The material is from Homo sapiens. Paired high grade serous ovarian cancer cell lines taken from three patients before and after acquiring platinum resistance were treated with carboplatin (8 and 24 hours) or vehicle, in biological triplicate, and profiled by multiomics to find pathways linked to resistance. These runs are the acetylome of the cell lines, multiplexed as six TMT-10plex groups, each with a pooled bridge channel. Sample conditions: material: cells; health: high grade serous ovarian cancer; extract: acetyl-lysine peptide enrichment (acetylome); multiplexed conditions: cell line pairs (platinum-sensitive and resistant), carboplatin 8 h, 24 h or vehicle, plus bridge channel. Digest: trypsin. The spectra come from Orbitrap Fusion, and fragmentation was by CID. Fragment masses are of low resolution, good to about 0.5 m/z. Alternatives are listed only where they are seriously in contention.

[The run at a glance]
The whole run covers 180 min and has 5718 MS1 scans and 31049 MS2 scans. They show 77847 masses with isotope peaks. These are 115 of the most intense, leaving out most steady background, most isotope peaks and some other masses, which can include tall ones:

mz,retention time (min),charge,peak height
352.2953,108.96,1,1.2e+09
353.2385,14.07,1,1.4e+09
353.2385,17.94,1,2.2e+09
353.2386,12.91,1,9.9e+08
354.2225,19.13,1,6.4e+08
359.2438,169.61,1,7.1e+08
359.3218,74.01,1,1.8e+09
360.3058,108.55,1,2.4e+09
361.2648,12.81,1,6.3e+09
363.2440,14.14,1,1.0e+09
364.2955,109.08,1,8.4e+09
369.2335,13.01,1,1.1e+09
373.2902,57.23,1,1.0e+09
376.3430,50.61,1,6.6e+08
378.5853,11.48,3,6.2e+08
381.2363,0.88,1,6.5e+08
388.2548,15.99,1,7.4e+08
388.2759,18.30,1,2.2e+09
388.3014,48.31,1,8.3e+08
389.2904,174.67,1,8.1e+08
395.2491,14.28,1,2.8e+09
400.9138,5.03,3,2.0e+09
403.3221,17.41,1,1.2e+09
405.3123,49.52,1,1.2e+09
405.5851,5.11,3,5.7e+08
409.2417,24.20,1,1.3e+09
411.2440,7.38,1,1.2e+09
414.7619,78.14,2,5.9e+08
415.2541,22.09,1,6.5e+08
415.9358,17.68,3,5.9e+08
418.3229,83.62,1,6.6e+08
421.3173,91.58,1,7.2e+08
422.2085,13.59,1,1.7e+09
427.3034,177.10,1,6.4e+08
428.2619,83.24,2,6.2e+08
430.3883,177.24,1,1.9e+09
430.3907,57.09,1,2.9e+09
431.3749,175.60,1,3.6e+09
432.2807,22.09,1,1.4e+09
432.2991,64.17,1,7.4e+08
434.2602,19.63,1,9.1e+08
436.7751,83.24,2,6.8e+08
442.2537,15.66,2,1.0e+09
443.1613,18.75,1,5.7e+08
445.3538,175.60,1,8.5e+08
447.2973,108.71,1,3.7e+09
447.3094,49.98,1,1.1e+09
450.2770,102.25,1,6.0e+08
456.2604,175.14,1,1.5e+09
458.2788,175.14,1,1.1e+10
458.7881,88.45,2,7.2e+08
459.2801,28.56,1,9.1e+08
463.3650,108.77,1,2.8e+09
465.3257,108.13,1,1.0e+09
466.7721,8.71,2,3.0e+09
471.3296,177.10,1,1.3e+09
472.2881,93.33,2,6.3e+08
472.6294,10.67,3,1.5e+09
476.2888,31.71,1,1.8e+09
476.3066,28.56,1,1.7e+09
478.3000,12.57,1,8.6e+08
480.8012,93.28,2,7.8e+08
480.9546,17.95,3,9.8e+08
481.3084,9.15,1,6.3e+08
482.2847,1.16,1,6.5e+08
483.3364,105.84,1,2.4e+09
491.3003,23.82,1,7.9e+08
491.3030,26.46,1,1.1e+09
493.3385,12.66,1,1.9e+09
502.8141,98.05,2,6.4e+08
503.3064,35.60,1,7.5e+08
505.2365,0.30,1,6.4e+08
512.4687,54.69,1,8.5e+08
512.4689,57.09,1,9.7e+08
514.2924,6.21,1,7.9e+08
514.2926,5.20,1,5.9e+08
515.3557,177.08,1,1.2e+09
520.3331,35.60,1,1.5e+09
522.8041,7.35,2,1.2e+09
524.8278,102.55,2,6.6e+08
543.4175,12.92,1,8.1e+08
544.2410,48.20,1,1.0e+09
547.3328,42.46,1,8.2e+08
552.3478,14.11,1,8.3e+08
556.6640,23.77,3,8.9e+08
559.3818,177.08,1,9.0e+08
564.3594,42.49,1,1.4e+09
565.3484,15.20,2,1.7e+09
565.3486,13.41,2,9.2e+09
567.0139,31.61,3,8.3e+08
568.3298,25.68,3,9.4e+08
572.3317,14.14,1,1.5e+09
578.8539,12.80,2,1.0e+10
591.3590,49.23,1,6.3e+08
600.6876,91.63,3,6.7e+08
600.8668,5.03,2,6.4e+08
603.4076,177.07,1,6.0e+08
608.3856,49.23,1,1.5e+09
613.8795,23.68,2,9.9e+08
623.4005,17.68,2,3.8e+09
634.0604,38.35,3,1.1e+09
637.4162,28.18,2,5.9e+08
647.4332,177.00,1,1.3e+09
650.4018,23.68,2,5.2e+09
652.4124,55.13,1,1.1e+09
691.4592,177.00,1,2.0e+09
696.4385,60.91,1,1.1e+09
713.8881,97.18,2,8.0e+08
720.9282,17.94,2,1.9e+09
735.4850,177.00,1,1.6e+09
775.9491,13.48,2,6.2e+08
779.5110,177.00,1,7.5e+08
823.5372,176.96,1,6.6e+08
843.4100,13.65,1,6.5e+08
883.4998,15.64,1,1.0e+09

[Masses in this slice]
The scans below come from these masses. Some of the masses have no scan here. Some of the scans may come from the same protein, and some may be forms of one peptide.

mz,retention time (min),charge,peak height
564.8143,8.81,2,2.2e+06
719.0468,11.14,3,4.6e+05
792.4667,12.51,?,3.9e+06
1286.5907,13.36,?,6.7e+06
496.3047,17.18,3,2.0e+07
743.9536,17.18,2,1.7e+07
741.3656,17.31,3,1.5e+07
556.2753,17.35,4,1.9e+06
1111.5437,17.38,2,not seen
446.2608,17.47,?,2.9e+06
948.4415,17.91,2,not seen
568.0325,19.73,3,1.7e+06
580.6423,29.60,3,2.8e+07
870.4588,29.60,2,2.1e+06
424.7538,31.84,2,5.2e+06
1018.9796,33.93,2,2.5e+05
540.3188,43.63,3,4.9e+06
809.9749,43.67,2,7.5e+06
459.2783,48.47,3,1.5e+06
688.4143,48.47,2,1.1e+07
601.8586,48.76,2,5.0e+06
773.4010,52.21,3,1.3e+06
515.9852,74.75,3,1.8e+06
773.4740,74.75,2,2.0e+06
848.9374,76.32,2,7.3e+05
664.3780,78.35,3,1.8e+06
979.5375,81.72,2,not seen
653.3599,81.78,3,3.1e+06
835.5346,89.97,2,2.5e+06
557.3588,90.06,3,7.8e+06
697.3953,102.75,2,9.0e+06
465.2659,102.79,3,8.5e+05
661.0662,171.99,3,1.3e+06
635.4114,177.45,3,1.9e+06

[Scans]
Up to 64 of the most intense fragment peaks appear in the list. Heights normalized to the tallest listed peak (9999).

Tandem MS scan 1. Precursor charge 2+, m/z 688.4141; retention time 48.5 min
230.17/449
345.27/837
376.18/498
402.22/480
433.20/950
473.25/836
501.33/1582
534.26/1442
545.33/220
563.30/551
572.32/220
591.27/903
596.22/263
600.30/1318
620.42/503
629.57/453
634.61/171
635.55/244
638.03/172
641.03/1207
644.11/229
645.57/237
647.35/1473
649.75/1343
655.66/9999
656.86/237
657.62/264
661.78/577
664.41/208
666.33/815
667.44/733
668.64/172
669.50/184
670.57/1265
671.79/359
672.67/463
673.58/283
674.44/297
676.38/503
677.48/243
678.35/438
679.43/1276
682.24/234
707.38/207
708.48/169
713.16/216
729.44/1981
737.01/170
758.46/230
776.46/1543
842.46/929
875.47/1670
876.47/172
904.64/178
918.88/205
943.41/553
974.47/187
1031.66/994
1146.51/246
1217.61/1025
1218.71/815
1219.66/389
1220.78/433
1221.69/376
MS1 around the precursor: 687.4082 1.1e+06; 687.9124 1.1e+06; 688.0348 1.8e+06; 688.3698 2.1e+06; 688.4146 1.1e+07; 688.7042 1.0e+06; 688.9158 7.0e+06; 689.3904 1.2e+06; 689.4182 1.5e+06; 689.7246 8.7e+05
Top candidate: [TMT6plex]-DGVVEITGK[TMT6plex]
Estimated confidence: 99%
Could also be: none
Protein: Heat shock protein beta-1 (HSPB1, P04792)
Fragment annotation:
b1 345.27
y1 376.18
b2 402.22
y2 433.20
a3 473.25
b3 501.33
y3 534.26
a4 572.32
b4 600.30
y4 647.35
prec-H2O++ 679.43
b5 729.44
y5-H2O 758.46
y5 776.46
b6 842.46
y6 875.47
y6 iso1 876.47
b7 943.41
y8 1031.66

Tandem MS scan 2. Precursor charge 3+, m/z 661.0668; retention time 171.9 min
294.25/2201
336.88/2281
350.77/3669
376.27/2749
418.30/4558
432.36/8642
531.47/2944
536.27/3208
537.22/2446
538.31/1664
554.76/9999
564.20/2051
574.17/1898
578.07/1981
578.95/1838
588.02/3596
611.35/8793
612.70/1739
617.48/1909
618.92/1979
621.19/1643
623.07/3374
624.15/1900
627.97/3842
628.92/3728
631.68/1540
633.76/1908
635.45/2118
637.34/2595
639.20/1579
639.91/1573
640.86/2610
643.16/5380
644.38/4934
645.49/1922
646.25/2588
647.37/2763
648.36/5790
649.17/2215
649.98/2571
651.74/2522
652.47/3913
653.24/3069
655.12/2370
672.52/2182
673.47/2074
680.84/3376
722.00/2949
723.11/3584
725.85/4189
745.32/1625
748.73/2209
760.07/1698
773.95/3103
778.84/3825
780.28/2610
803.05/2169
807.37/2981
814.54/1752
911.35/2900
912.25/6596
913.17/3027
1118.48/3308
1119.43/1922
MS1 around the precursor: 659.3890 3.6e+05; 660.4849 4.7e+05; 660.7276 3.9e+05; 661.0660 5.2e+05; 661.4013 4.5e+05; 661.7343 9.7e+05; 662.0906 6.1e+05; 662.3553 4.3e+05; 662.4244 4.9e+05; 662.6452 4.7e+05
Top candidate: [TMT6plex]-K[TMT6plex]IYPTIWWLFR
Estimated confidence: 98%
Could also be: none
Protein: Glucose-6-phosphate 1-dehydrogenase (G6PD, P11413)
Fragment annotation:
b1++ 294.25
b2++ 350.77
b3++ 432.36
b5++ 531.47
b6++ 588.02
y4 621.19
prec-H2O+++ 655.12
b7++ 680.84
b8++ 773.95
y5 807.37
y8 1118.48
y8 iso1 1119.43

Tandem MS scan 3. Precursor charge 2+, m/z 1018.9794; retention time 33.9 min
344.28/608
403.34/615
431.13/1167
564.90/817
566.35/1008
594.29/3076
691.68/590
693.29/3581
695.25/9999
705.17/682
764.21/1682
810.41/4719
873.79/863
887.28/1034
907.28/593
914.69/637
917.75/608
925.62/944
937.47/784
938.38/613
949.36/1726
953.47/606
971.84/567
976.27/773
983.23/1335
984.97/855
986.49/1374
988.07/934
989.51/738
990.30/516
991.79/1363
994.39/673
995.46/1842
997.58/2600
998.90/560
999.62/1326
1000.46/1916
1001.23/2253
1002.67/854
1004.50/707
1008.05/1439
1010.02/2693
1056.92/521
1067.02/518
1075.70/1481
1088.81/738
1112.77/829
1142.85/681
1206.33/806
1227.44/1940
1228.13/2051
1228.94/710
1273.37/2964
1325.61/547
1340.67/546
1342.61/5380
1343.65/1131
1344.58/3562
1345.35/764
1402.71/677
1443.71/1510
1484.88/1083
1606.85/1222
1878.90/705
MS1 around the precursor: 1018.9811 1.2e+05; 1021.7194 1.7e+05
Top candidate: [TMT6plex]-NSYVAGQYDDAASYQR
Estimated confidence: 99%
Could also be: none
Protein: Glucose-6-phosphate 1-dehydrogenase (G6PD, P11413)
Fragment annotation:
b1 344.28
a2 403.34
b2 431.13
a3 566.35
b3 594.29
b4 693.29
y6 695.25
b5 764.21
y7 810.41
y8-H2O 907.28
y8 925.62
b7 949.36
prec-H2O++ 1010.02
b9 1227.44
y11 1273.37
b10-NH3 1325.61
b10 1342.61
b10 iso1 1343.65
y12 1344.58
y13 1443.71
y14 1606.85

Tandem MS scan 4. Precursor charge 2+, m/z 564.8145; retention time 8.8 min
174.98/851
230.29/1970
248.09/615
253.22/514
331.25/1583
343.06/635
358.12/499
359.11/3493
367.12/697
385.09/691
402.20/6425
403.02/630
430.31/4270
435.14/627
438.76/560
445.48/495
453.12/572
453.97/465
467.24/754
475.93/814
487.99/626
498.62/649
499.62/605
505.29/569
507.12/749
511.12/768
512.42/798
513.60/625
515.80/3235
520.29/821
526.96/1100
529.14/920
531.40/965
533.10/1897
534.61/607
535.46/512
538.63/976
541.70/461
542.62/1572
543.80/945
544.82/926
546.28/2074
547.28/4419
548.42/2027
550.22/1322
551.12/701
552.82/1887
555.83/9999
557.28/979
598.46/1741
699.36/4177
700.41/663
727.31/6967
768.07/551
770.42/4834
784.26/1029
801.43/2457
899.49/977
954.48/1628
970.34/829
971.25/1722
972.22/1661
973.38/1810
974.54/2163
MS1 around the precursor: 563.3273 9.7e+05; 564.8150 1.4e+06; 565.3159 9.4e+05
Top candidate: [TMT6plex]-EAPAEGK[Acetyl]R
Estimated confidence: 99%
Could also be: none
Protein: Breast cancer anti-estrogen resistance protein 1 (BCAR1, P56945)
Fragment annotation:
y1 174.98
a1 331.25
b1 359.11
y3-NH3 385.09
y3 or a2 402.20
b2 430.31
y4 531.40
prec-H2O++ 555.83
b4 598.46
y6 699.36
y6 iso1 700.41
b5 727.31
y7 770.42
b6 784.26
b7 954.48

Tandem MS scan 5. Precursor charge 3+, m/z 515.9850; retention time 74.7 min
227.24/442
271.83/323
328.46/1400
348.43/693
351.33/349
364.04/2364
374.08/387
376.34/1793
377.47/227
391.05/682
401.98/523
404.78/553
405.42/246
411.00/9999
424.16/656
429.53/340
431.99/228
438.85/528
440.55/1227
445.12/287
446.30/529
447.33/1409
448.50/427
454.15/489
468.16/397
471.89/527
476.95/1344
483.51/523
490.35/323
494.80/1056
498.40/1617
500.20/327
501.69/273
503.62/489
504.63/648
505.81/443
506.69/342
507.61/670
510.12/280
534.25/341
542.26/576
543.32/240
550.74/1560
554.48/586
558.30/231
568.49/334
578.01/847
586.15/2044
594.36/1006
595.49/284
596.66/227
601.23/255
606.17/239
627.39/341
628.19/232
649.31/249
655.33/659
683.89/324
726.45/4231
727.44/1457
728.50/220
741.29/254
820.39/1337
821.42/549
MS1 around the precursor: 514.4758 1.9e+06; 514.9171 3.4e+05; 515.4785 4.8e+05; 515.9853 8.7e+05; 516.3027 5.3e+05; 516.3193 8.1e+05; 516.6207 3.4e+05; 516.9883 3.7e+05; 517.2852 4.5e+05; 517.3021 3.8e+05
Top candidate: [TMT6plex]-AAK[Acetyl]LAPEFAK[TMT6plex]
Estimated confidence: 99%
Could also be: none
Protein: Peroxiredoxin-6 (PRDX6, P30041)
Fragment annotation:
b4++ 328.46
b5++ 364.04
y1 376.34
y1 iso1 377.47
y5++ 411.00
y2 447.33
y2 iso1 448.50
b7++ 476.95
b3 542.26
b3 iso1 543.32
b8++ 550.74
b9++ 586.15
y3 594.36
y3 iso1 595.49
b4 655.33
b5 726.45
b5 iso1 727.44
y5 820.39
y5 iso1 821.42

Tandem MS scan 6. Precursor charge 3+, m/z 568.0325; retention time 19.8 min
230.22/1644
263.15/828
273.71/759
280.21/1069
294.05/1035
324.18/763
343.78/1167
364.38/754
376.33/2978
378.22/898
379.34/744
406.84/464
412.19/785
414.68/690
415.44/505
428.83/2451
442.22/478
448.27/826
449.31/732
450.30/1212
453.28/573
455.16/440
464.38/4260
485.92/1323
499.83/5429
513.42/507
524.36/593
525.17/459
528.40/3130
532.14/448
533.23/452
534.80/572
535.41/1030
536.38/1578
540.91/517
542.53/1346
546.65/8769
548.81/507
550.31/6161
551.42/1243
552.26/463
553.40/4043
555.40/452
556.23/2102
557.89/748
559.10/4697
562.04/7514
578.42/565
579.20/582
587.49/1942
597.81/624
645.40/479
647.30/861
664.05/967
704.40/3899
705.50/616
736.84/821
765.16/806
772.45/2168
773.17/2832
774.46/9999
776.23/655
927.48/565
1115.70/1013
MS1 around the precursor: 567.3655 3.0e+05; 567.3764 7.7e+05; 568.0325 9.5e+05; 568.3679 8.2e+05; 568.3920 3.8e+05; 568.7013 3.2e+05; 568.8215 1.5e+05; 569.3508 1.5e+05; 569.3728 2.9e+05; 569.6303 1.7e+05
Top candidate: [TMT6plex]-K[TMT6plex]PATAAGTK[Acetyl]K[TMT6plex]
Estimated confidence: 99%
Could also be: none
Protein: Histone H1.3 (H1-3, P16402)
Fragment annotation:
y2++ 273.71
y1 376.33
b3++ 378.22
b4++ 428.83
b5++ 464.38
b6++ 499.83
b7++ or y2-H2O 528.40
y2 546.65
prec-H2O+++ 562.04
b8++ 579.20
b1 587.49
y3 647.30
b9++ 664.05
y4 704.40
y4 iso1 705.50
b5 927.48
y9 1115.70

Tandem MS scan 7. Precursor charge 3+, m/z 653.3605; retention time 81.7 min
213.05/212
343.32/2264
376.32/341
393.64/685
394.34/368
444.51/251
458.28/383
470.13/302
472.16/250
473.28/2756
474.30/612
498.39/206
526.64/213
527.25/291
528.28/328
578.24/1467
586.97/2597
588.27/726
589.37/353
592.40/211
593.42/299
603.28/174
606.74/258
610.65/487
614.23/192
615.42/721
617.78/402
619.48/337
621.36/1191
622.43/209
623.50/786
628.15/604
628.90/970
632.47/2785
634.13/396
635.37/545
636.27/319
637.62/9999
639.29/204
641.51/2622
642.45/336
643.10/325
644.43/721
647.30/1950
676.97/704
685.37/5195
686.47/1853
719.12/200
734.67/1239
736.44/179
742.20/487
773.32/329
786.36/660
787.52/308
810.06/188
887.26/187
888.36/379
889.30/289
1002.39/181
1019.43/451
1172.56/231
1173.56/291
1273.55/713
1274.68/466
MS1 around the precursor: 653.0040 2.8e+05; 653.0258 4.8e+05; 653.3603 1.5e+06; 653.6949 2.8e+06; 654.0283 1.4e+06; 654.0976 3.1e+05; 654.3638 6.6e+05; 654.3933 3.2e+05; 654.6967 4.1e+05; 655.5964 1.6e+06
Top candidate: [TMT6plex]-LDPFADGGK[Acetyl]TPDPK[TMT6plex]
Estimated confidence: 99%
Could also be: none
Protein: Splicing factor 3B subunit 1 (SF3B1, O75533)
Fragment annotation:
y4++ or b1 343.32
y1 376.32
y5++ 393.64
b2 458.28
y2 473.28
y2 iso1 474.30
b9-NH3++ or b9-H2O++ 578.24
b9++ 586.97
y3 588.27
y3 iso1 589.37
y9++ 593.42
y10++ 628.90
b10++ 637.62
prec-H2O+++ 647.30
y4 685.37
y4 iso1 686.47
b12-H2O++ or b12-NH3++ 734.67
b5 773.32
y5 786.36
y5 iso1 787.52
b6 888.36
b8 1002.39
b9 1172.56
b10 1273.55
b10 iso1 1274.68

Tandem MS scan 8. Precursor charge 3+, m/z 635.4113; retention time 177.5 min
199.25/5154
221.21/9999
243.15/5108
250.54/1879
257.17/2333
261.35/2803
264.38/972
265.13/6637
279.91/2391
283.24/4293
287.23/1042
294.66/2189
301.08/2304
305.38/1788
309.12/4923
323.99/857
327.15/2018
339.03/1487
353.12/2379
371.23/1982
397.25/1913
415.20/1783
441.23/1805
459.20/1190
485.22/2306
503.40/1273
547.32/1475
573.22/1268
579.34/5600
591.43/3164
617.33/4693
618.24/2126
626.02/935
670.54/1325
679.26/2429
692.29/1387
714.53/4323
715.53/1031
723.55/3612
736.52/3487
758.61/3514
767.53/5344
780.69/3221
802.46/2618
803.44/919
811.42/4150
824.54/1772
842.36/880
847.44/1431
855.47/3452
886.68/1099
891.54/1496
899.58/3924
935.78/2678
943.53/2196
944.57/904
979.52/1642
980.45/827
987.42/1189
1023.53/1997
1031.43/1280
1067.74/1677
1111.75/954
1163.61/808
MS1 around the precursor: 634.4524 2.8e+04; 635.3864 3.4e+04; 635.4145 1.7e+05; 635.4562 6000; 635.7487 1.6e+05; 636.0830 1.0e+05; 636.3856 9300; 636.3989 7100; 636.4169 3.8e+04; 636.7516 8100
Top candidate: no peptide assigned

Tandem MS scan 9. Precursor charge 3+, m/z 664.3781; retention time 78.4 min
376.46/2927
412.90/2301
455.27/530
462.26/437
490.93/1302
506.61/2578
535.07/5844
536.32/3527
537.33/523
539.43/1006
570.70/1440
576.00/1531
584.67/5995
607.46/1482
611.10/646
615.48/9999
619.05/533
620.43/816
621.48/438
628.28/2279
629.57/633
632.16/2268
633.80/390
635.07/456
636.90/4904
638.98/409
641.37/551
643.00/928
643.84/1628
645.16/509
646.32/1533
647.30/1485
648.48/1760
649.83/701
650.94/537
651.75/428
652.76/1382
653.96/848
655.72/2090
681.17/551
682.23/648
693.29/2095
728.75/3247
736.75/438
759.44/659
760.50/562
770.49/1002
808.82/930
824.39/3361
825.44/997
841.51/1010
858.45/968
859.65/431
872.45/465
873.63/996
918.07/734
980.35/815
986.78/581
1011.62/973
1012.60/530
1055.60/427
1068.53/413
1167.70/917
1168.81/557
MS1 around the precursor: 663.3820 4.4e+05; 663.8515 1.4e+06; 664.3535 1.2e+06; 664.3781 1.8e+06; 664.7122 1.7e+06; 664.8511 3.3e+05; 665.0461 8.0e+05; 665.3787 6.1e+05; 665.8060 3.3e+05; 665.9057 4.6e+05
Top candidate: [TMT6plex]-LGVATVAK[Acetyl]GVC[Carbamidomethyl]GAC[Carbamidomethyl]K[TMT6plex]
Estimated confidence: 99%
Could also be: none
Protein: Paxillin (PXN, P49023)
Fragment annotation:
y1 376.46
y6++ 462.26
y7++ 490.93
b8++ 506.61
b9++ 535.07
b10++ 584.67
y3 607.46
y4-H2O 646.32
b11-H2O++ 655.72
b12++ 693.29
b13++ 728.75
b6 770.49
b14++ 808.82
y5 824.39
y5 iso1 825.44
b7 841.51
y7 980.35
b8 1011.62
b8 iso1 1012.60
b9 1068.53
b10 1167.70
b10 iso1 1168.81

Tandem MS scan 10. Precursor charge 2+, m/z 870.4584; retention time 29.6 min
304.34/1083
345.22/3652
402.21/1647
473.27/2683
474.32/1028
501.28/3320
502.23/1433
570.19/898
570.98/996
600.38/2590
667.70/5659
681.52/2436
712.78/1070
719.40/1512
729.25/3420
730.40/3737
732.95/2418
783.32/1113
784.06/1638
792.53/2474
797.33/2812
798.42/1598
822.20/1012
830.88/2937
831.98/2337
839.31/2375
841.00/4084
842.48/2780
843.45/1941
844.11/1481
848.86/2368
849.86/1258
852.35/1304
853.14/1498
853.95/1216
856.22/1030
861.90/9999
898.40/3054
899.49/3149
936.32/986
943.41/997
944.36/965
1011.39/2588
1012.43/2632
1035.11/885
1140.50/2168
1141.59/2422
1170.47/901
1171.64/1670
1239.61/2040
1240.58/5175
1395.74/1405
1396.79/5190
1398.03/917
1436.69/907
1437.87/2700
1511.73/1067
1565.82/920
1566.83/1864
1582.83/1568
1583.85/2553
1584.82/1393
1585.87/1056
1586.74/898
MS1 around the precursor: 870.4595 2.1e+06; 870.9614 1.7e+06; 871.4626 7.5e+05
Compared with scan 1, this peptide measures about 364.09 Da heavier. Shared peaks include scan 1's b1, b2, b3, b4, b5, b6 and b7. Moved by the same mass: that scan's y2 to 797.33 (y6 here), y3 to 898.40 (y7 here), y4 to 1011.39 (y8 here), y5 to 1140.50 (y9 here), y6 to 1239.61 (y10 here).
Top candidate: [TMT6plex]-DGVVEITGK[Acetyl]HEER
Estimated confidence: 99%
Could also be: none
Protein: Heat shock protein beta-1 (HSPB1, P04792)
Fragment annotation:
b1 345.22
b2 402.21
a3 473.27
b3 501.28
b3 iso1 502.23
y4 570.19
y9++ 570.98
b4 600.38
b5 729.25
y6 797.33
y6 iso1 798.42
b6 842.48
b6 iso1 843.45
prec-H2O++ 861.90
y7 898.40
b7 943.41
y8 1011.39
y9 1140.50
y10 1239.61
y12 1395.74
b11 1436.69
b12 1565.82

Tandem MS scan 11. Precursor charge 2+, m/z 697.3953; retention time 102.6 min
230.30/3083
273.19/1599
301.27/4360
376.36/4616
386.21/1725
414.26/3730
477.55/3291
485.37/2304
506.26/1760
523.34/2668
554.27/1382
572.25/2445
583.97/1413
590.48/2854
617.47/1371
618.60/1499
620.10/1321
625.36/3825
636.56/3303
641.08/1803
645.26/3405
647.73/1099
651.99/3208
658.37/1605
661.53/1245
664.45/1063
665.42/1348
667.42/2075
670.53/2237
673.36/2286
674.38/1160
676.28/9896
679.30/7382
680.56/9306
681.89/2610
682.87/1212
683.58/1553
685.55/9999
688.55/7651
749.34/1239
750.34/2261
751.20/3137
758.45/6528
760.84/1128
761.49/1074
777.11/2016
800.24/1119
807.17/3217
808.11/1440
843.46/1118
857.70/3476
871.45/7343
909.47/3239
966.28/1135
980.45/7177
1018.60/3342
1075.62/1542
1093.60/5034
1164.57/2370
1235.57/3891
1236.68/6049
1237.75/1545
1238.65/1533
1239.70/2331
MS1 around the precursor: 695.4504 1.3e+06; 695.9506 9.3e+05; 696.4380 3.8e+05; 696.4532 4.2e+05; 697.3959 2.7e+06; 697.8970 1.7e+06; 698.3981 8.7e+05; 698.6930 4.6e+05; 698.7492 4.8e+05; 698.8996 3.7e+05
Top candidate: [TMT6plex]-AIAC[Carbamidomethyl]LLFGGSR
Estimated confidence: 99%
Could also be: none
Protein: DNA replication licensing factor MCM5 (MCM5, P33992)
Fragment annotation:
a1 273.19
b1 301.27
y4 376.36
a2 386.21
b2 414.26
b3 485.37
y5-NH3 506.26
y5 523.34
a4 617.47
y6 636.56
b4 645.26
prec-H2O++ 688.55
y7 749.34
b5 758.45
b6 871.45
y8 909.47
y9 980.45
b7 1018.60
b8 1075.62
y10 1093.60

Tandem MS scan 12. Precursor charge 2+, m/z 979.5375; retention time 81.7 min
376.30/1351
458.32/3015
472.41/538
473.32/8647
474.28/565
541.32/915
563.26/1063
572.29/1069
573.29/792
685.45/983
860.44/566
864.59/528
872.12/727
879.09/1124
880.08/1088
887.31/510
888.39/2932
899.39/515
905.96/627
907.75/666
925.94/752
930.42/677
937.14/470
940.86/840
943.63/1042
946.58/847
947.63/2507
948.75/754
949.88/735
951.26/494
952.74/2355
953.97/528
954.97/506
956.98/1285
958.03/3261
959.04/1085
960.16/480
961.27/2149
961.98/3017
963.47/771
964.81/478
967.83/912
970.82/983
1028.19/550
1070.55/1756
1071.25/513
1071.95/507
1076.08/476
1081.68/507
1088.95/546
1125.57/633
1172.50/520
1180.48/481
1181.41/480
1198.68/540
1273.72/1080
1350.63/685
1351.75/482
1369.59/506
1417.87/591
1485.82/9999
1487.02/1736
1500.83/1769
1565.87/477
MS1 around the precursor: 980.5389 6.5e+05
Same neutral mass as scan 7, in a different charge state and at about the same time. The peaks in common include that scan's b2, b6, b10, y1, y2 and y4.
Top candidate: [TMT6plex]-LDPFADGGK[Acetyl]TPDPK[TMT6plex]
Estimated confidence: 99%
Could also be: none
Protein: Splicing factor 3B subunit 1 (SF3B1, O75533)
Fragment annotation:
y1 376.30
b2 458.32
y2 473.32
y2 iso1 474.28
y4 685.45
a6 860.44
b6 888.39
prec-H2O++ 970.82
y8 1070.55
b10 1273.72
b12 1485.82
y12 1500.83
b13-NH3 1565.87

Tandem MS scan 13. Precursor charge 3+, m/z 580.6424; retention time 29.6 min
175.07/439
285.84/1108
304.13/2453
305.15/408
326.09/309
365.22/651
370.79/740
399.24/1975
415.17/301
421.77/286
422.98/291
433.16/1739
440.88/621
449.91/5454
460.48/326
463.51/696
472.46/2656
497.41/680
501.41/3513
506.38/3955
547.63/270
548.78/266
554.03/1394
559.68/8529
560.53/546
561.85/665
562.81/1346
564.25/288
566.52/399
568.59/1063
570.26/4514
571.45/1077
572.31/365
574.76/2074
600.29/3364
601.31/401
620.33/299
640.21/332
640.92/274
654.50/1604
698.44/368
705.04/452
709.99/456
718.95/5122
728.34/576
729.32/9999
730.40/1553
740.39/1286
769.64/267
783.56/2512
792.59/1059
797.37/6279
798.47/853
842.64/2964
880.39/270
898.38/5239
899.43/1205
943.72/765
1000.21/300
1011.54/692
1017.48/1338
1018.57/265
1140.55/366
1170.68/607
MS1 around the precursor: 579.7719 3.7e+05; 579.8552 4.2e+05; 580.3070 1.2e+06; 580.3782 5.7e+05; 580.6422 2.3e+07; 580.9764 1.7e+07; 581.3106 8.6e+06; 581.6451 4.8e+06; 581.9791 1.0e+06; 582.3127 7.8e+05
Same neutral mass as scan 10, in a different charge state and at about the same time. Shared peaks include scan 10's b4, b5, y4, y6, y7, y8 and y9.
Top candidate: [TMT6plex]-DGVVEITGK[Acetyl]HEER
Estimated confidence: 99%
Could also be: none
Protein: Heat shock protein beta-1 (HSPB1, P04792)
Fragment annotation:
y1 175.07
y4++ 285.84
y2 304.13
y5++ 370.79
y6++ 399.24
y3-H2O 415.17
b6++ 421.77
y3 433.16
y7++ 449.91
b7++ 472.46
y8++ 506.38
y9-H2O++ 561.85
y4 570.26
y4 iso1 571.45
prec-H2O+++ 574.76
b4 600.29
b4 iso1 601.31
y10++ 620.33
b10++ 654.50
y12++ 698.44
b11-H2O++ 709.99
b11++ 718.95
b5 729.32
b5 iso1 730.40
y5 740.39
b12++ 783.56
y6 797.37
y6 iso1 798.47
y7-H2O 880.39
y7 898.38
y7 iso1 899.43
y8 1011.54
y9 1140.55
b9 1170.68

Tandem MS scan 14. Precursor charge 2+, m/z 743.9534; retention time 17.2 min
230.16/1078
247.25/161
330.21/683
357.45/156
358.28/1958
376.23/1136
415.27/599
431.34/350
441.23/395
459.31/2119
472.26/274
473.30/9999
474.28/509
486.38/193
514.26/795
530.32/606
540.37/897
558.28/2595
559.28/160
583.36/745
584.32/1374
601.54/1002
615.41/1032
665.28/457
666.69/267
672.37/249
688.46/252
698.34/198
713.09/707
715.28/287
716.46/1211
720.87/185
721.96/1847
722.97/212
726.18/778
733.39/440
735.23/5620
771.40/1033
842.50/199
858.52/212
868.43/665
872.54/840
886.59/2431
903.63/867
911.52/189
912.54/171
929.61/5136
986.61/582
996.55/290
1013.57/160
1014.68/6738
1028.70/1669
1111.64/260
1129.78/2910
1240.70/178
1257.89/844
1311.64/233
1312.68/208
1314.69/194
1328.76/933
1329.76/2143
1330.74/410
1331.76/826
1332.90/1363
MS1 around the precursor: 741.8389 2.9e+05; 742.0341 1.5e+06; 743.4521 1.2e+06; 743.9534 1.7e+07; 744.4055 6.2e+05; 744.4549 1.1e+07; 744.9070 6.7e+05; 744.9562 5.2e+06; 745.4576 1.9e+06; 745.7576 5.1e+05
Top candidate: [TMT6plex]-QTVGTK[Acetyl]QPK[TMT6plex]
Estimated confidence: 99%
Could also be: none
Protein: AF4/FMR2 family member 1 (AFF1, P51825)
Fragment annotation:
a1 330.21
b1 358.28
y1 376.23
a2 431.34
b2-H2O 441.23
b2 459.31
y2 473.30
y2 iso1 474.28
a3 530.32
b3-H2O 540.37
b3 558.28
b3 iso1 559.28
y3-H2O 583.36
y3-NH3 584.32
y3 601.54
b4 615.41
a5 688.46
b5 716.46
prec-H2O++ 735.23
y4 771.40
a6 858.52
b6-H2O 868.43
y5 872.54
b6 886.59
y6 929.61
a7 986.61
b7-H2O 996.55
b7 1014.68
y7 1028.70
b8 1111.64
y8 1129.78

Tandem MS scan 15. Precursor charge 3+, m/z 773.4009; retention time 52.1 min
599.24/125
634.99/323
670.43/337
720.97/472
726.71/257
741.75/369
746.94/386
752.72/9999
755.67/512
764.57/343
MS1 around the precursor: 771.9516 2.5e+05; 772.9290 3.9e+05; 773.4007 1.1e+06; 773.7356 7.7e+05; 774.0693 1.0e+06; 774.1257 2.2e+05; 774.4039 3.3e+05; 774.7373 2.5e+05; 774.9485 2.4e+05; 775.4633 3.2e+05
Top candidate: no reliable match

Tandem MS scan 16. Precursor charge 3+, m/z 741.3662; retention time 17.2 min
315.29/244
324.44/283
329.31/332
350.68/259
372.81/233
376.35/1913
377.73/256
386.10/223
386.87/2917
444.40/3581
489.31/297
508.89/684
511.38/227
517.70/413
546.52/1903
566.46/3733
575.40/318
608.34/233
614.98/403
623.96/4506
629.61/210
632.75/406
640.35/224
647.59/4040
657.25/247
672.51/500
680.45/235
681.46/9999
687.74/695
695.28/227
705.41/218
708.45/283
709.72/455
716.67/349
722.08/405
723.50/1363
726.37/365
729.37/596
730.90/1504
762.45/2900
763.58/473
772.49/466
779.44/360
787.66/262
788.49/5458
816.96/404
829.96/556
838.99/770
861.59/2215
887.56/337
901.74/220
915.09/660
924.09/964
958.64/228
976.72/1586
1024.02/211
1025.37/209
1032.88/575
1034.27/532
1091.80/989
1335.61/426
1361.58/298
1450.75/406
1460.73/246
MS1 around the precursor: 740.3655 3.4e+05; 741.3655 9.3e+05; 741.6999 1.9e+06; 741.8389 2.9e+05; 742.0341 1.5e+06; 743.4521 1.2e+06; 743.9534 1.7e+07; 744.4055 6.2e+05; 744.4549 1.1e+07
Top candidate: [TMT6plex]-RAAEDDEDDDVDTK[Acetyl]K[TMT6plex]
Estimated confidence: 99%
Could also be: none
Protein: Prothymosin alpha (PTMA, P06454)
Fragment annotation:
y3++ 324.44
y1 376.35
b5++ 386.87
b6++ 444.40
b7++ 508.89
b3-NH3 511.38
y2 or y7++ 546.52
b8++ 566.46
b9++ 623.96
y3 647.59
b10++ 681.46
b11++ 730.90
y4 762.45
y4 iso1 763.58
b5 772.49
b12++ 788.49
y5 861.59
b6 887.56
b14++ 924.09
y6-H2O 958.64
y6 976.72
y7 1091.80
b10 1361.58
y10 1450.75
b11 1460.73

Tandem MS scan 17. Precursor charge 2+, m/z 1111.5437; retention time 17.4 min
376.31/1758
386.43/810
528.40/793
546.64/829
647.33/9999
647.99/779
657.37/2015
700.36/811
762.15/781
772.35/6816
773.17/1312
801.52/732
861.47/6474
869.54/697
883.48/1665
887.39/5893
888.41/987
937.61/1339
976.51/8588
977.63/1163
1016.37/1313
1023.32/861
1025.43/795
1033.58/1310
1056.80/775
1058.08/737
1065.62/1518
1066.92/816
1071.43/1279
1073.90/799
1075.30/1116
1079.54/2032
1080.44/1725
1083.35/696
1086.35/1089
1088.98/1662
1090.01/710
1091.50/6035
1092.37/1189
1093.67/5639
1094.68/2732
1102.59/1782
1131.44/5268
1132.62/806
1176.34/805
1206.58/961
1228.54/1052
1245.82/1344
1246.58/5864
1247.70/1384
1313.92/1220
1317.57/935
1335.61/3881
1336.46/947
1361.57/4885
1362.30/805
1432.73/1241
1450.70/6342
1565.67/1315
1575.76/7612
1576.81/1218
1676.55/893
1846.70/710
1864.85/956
Same neutral mass as scan 16, at another charge and at about the same time. Shared peaks include scan 16's b6, b10, y1, y3, y5, y6, y7 and y10.
Top candidate: [TMT6plex]-RAAEDDEDDDVDTK[Acetyl]K[TMT6plex]
Estimated confidence: 99%
Could also be: none
Protein: Prothymosin alpha (PTMA, P06454)
Fragment annotation:
y1 376.31
b1 386.43
y3 647.33
b4 657.37
b5 772.35
b5 iso1 773.17
y5 861.47
b6-H2O 869.54
y13++ 883.48
b6 887.39
b6 iso1 888.41
y6 976.51
y6 iso1 977.63
b7 1016.37
y7 1091.50
y7 iso1 1092.37
prec-H2O++ 1102.59
b8 1131.44
b8 iso1 1132.62
y8 1206.58
b9-H2O 1228.54
b9 1246.58
b9 iso1 1247.70
y9-H2O 1317.57
y9 1335.61
y9 iso1 1336.46
b10 1361.57
y10 1450.70
y11 1565.67
b12 1575.76
b12 iso1 1576.81
b13 1676.55
b14 1846.70

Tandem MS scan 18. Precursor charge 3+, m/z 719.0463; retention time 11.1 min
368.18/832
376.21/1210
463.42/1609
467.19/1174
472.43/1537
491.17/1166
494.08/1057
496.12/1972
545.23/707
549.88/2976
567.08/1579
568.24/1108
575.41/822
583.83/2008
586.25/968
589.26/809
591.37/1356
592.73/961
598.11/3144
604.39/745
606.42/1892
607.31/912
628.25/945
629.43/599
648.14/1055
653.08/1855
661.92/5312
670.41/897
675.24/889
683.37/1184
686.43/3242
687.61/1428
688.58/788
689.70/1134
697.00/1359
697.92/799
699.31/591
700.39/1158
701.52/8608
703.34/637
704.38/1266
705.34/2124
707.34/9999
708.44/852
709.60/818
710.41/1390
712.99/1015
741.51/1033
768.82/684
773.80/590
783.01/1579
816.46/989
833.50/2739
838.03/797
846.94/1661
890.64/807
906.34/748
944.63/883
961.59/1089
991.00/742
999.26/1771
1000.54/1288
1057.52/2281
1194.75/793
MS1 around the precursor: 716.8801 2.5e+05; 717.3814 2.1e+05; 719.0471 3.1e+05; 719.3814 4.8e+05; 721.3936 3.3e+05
Top candidate: [TMT6plex]-NGGK[Acetyl]LSNDHQQNQSK[TMT6plex]
Estimated confidence: 99%
Could also be: none
Protein: Histone-lysine N-methyltransferase KMT5B (KMT5B, Q4FZB7)
Fragment annotation:
y1 376.21
y2 or b7-NH3++ 463.42
y7++ 549.88
y3 591.37
b9++ 598.11
b10++ 661.92
y4 705.34
b5 741.51
b12-H2O++ 773.80
b12++ 783.01
y5-NH3 816.46
y5 833.50
b13-H2O++ 838.03
b13++ 846.94
b14++ 890.64
y14++ 906.34
y6 961.59
b8 1057.52
b9 1194.75

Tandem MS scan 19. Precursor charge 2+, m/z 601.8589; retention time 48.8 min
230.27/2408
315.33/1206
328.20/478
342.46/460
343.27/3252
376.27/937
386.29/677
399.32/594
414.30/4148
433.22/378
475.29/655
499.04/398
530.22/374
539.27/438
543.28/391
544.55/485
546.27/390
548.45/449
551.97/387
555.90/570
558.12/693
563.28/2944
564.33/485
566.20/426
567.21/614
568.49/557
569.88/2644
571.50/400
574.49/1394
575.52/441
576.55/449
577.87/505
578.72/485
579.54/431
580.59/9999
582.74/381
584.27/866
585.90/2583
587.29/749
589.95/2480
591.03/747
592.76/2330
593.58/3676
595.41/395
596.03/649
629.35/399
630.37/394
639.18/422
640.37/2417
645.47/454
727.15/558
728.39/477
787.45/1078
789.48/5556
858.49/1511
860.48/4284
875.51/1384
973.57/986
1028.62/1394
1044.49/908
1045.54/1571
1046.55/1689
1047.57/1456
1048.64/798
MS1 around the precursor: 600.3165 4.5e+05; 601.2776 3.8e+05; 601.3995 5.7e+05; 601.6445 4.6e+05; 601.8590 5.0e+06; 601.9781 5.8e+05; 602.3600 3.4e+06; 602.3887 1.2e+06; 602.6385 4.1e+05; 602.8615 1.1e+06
Top candidate: [TMT6plex]-LAPEFAK[Acetyl]R
Estimated confidence: 99%
Could also be: none
Protein: Peroxiredoxin-6 (PRDX6, P30041)
Fragment annotation:
a1 315.33
y2-NH3 328.20
b1 343.27
a2 386.29
y3-NH3 399.32
b2 414.30
y4-NH3 546.27
y4 563.28
y4 iso1 564.33
prec-H2O++ 592.76
b4 640.37
b5 787.45
y6 789.48
b6 858.49
y7 860.48
b7 1028.62

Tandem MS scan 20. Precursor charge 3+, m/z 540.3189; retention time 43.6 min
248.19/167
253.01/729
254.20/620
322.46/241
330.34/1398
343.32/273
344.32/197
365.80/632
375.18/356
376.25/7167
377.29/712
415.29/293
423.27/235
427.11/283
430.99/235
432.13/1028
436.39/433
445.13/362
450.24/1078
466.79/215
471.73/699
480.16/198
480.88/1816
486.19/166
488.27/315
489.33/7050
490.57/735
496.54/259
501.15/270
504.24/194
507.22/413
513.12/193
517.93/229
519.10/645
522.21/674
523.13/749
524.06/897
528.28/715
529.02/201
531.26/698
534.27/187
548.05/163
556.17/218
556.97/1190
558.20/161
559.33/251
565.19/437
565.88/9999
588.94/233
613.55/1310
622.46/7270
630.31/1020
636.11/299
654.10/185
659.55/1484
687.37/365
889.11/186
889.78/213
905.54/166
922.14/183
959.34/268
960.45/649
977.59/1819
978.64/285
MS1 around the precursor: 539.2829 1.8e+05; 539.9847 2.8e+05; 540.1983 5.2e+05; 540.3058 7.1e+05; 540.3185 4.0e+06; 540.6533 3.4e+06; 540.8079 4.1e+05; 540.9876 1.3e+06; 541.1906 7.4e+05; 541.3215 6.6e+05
Top candidate: [TMT6plex]-ISEQSDAK[Acetyl]LK[TMT6plex]
Estimated confidence: 99%
Could also be: none
Protein: ATP synthase F(1) complex subunit alpha, mitochondrial (ATP5F1A, P25705)
Fragment annotation:
y3++ 330.34
b1 343.32
y1 376.25
y1 iso1 377.29
y5++ 423.27
y6++ 466.79
b7++ 480.88
y2 489.33
b8-H2O++ 556.97
b3 559.33
b8++ 565.88
b9-H2O++ 613.55
b9++ 622.46
y9-NH3++ or y9-H2O++ 630.31
y3 659.55
b4 687.37
b7 960.45

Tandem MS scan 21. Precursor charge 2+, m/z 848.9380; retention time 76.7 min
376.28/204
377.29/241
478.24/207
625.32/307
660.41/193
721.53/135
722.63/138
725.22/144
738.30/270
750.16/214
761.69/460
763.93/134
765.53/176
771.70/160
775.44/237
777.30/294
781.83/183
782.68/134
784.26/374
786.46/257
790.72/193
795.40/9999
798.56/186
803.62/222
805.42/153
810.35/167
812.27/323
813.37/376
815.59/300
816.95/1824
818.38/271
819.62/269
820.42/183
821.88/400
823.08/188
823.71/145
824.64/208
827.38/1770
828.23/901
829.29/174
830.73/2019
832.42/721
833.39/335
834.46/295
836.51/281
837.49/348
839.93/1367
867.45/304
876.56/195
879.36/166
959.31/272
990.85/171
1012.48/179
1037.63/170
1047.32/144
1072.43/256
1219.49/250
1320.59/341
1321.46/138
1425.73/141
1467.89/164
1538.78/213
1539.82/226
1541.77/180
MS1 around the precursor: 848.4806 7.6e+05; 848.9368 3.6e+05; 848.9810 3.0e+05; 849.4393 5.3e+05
Top candidate: [TMT6plex]-FTFIEK[Acetyl]C[Carbamidomethyl]NNPR
Estimated confidence: 99%
Could also be: none
Protein: T-complex protein 1 subunit zeta (CCT6A, P40227)
Fragment annotation:
b1 377.29
b2 478.24
b3 625.32
b4 738.30
y6-H2O 812.27
y6-NH3 813.37
y6 830.73
prec-H2O++ 839.93
b5 867.45
y7 959.31
y8 1072.43
y9 1219.49
y10 1320.59
y10 iso1 1321.46

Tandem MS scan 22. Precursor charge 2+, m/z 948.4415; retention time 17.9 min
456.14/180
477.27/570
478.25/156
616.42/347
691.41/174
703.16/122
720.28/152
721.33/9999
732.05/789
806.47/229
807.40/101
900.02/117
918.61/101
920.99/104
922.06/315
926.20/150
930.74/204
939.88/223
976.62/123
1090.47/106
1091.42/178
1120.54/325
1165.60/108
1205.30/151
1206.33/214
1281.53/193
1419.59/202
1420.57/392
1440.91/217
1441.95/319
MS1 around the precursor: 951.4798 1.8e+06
Top candidate: [TMT6plex]-AAEDDEDDDVDTK[TMT6plex]
Estimated confidence: 90%
Could also be: none
Protein: Prothymosin alpha (PTMA, P06454)
Fragment annotation:
y2 477.27
y2 iso1 478.25
b4 616.42
y4 691.41
y5 806.47
y5 iso1 807.40
b8 1090.47
b11 1419.59

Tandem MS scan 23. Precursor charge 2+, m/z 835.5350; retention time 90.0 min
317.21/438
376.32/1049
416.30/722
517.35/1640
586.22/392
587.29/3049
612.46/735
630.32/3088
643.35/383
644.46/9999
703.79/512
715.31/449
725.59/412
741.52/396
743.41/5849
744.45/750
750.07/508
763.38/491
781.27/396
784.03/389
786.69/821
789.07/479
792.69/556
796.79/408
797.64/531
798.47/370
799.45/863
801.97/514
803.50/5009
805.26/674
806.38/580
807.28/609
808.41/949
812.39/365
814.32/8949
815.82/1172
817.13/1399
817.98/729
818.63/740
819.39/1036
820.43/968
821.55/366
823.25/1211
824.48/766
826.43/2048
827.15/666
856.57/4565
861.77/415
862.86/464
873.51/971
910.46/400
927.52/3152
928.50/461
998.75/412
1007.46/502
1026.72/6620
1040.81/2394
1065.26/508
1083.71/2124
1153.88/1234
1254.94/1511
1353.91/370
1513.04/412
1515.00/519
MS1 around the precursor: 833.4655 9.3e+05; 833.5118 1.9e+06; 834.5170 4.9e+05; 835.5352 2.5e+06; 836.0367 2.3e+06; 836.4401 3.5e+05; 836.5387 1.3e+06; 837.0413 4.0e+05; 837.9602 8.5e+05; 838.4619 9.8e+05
Top candidate: [TMT6plex]-SVTLLIK[Acetyl]GPNK[TMT6plex]
Estimated confidence: 99%
Could also be: none
Protein: T-complex protein 1 subunit zeta (CCT6A, P40227)
Fragment annotation:
b1 317.21
y1 376.32
b2 416.30
b3 517.35
y3 587.29
b4-H2O 612.46
b4 630.32
y4 644.46
b5-H2O 725.59
b5 743.41
b5 iso1 744.45
y5-NH3 797.64
y5 814.32
prec-H2O++ 826.43
b6 856.57
y6 927.52
y6 iso1 928.50
a7 998.75
b7 1026.72
y7 1040.81
b8 1083.71
y8 1153.88
y9 1254.94
y10 1353.91

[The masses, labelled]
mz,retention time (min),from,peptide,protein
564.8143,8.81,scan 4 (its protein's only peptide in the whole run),[TMT6plex]-EAPAEGK[Acetyl]R,BCAR1 (rests on one peptide)
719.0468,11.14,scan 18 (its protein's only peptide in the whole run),[TMT6plex]-NGGK[Acetyl]LSNDHQQNQSK[TMT6plex],KMT5B (rests on one peptide)
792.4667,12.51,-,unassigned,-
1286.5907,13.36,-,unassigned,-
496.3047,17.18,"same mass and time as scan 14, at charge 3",[TMT6plex]-QTVGTK[Acetyl]QPK[TMT6plex],AFF1
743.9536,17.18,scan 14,[TMT6plex]-QTVGTK[Acetyl]QPK[TMT6plex],AFF1
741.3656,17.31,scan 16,[TMT6plex]-RAAEDDEDDDVDTK[Acetyl]K[TMT6plex],PTMA
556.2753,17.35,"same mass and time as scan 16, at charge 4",[TMT6plex]-RAAEDDEDDDVDTK[Acetyl]K[TMT6plex],PTMA
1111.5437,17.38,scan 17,[TMT6plex]-RAAEDDEDDDVDTK[Acetyl]K[TMT6plex],PTMA
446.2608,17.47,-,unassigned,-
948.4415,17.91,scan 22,[TMT6plex]-AAEDDEDDDVDTK[TMT6plex],PTMA
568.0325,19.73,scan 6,[TMT6plex]-K[TMT6plex]PATAAGTK[Acetyl]K[TMT6plex],H1-3
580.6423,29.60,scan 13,[TMT6plex]-DGVVEITGK[Acetyl]HEER,HSPB1
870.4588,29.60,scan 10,[TMT6plex]-DGVVEITGK[Acetyl]HEER,HSPB1
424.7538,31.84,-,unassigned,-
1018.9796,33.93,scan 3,[TMT6plex]-NSYVAGQYDDAASYQR,G6PD
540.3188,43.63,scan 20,[TMT6plex]-ISEQSDAK[Acetyl]LK[TMT6plex],ATP5F1A
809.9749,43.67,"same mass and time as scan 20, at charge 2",[TMT6plex]-ISEQSDAK[Acetyl]LK[TMT6plex],ATP5F1A
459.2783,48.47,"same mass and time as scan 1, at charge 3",[TMT6plex]-DGVVEITGK[TMT6plex],HSPB1
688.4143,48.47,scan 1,[TMT6plex]-DGVVEITGK[TMT6plex],HSPB1
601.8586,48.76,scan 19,[TMT6plex]-LAPEFAK[Acetyl]R,PRDX6
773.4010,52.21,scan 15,unassigned,-
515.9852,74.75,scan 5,[TMT6plex]-AAK[Acetyl]LAPEFAK[TMT6plex],PRDX6
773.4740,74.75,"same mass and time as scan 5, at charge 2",[TMT6plex]-AAK[Acetyl]LAPEFAK[TMT6plex],PRDX6
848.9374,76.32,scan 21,[TMT6plex]-FTFIEK[Acetyl]C[Carbamidomethyl]NNPR,CCT6A
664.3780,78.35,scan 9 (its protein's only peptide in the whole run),[TMT6plex]-LGVATVAK[Acetyl]GVC[Carbamidomethyl]GAC[Carbamidomethyl]K[TMT6plex],PXN (rests on one peptide)
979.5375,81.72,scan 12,[TMT6plex]-LDPFADGGK[Acetyl]TPDPK[TMT6plex],SF3B1
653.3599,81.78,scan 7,[TMT6plex]-LDPFADGGK[Acetyl]TPDPK[TMT6plex],SF3B1
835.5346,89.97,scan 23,[TMT6plex]-SVTLLIK[Acetyl]GPNK[TMT6plex],CCT6A
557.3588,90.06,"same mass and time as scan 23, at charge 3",[TMT6plex]-SVTLLIK[Acetyl]GPNK[TMT6plex],CCT6A
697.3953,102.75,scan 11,[TMT6plex]-AIAC[Carbamidomethyl]LLFGGSR,MCM5
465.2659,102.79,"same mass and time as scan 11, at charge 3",[TMT6plex]-AIAC[Carbamidomethyl]LLFGGSR,MCM5
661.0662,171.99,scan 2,[TMT6plex]-K[TMT6plex]IYPTIWWLFR,G6PD
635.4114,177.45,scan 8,unassigned,-

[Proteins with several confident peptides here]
- Scans 1, 10 and 13: 2 peptides of Heat shock protein beta-1 (HSPB1, P04792). These scans cover residues 115-127 of its 205 residues.
- Scans 2 and 3: 2 peptides of Glucose-6-phosphate 1-dehydrogenase (G6PD, P11413). These scans cover residues 47-57 and 105-120 of its 515 residues.
- Scans 5 and 19: 2 peptides of Peroxiredoxin-6 (PRDX6, P30041). These scans cover residues 54-64 of its 224 residues.
- Scans 16, 17 and 22: 2 peptides of Prothymosin alpha (PTMA, P06454). These scans cover residues 90-104 of its 111 residues.
- Scans 21 and 23: 2 peptides of T-complex protein 1 subunit zeta (CCT6A, P40227). These scans cover residues 360-381 of its 531 residues.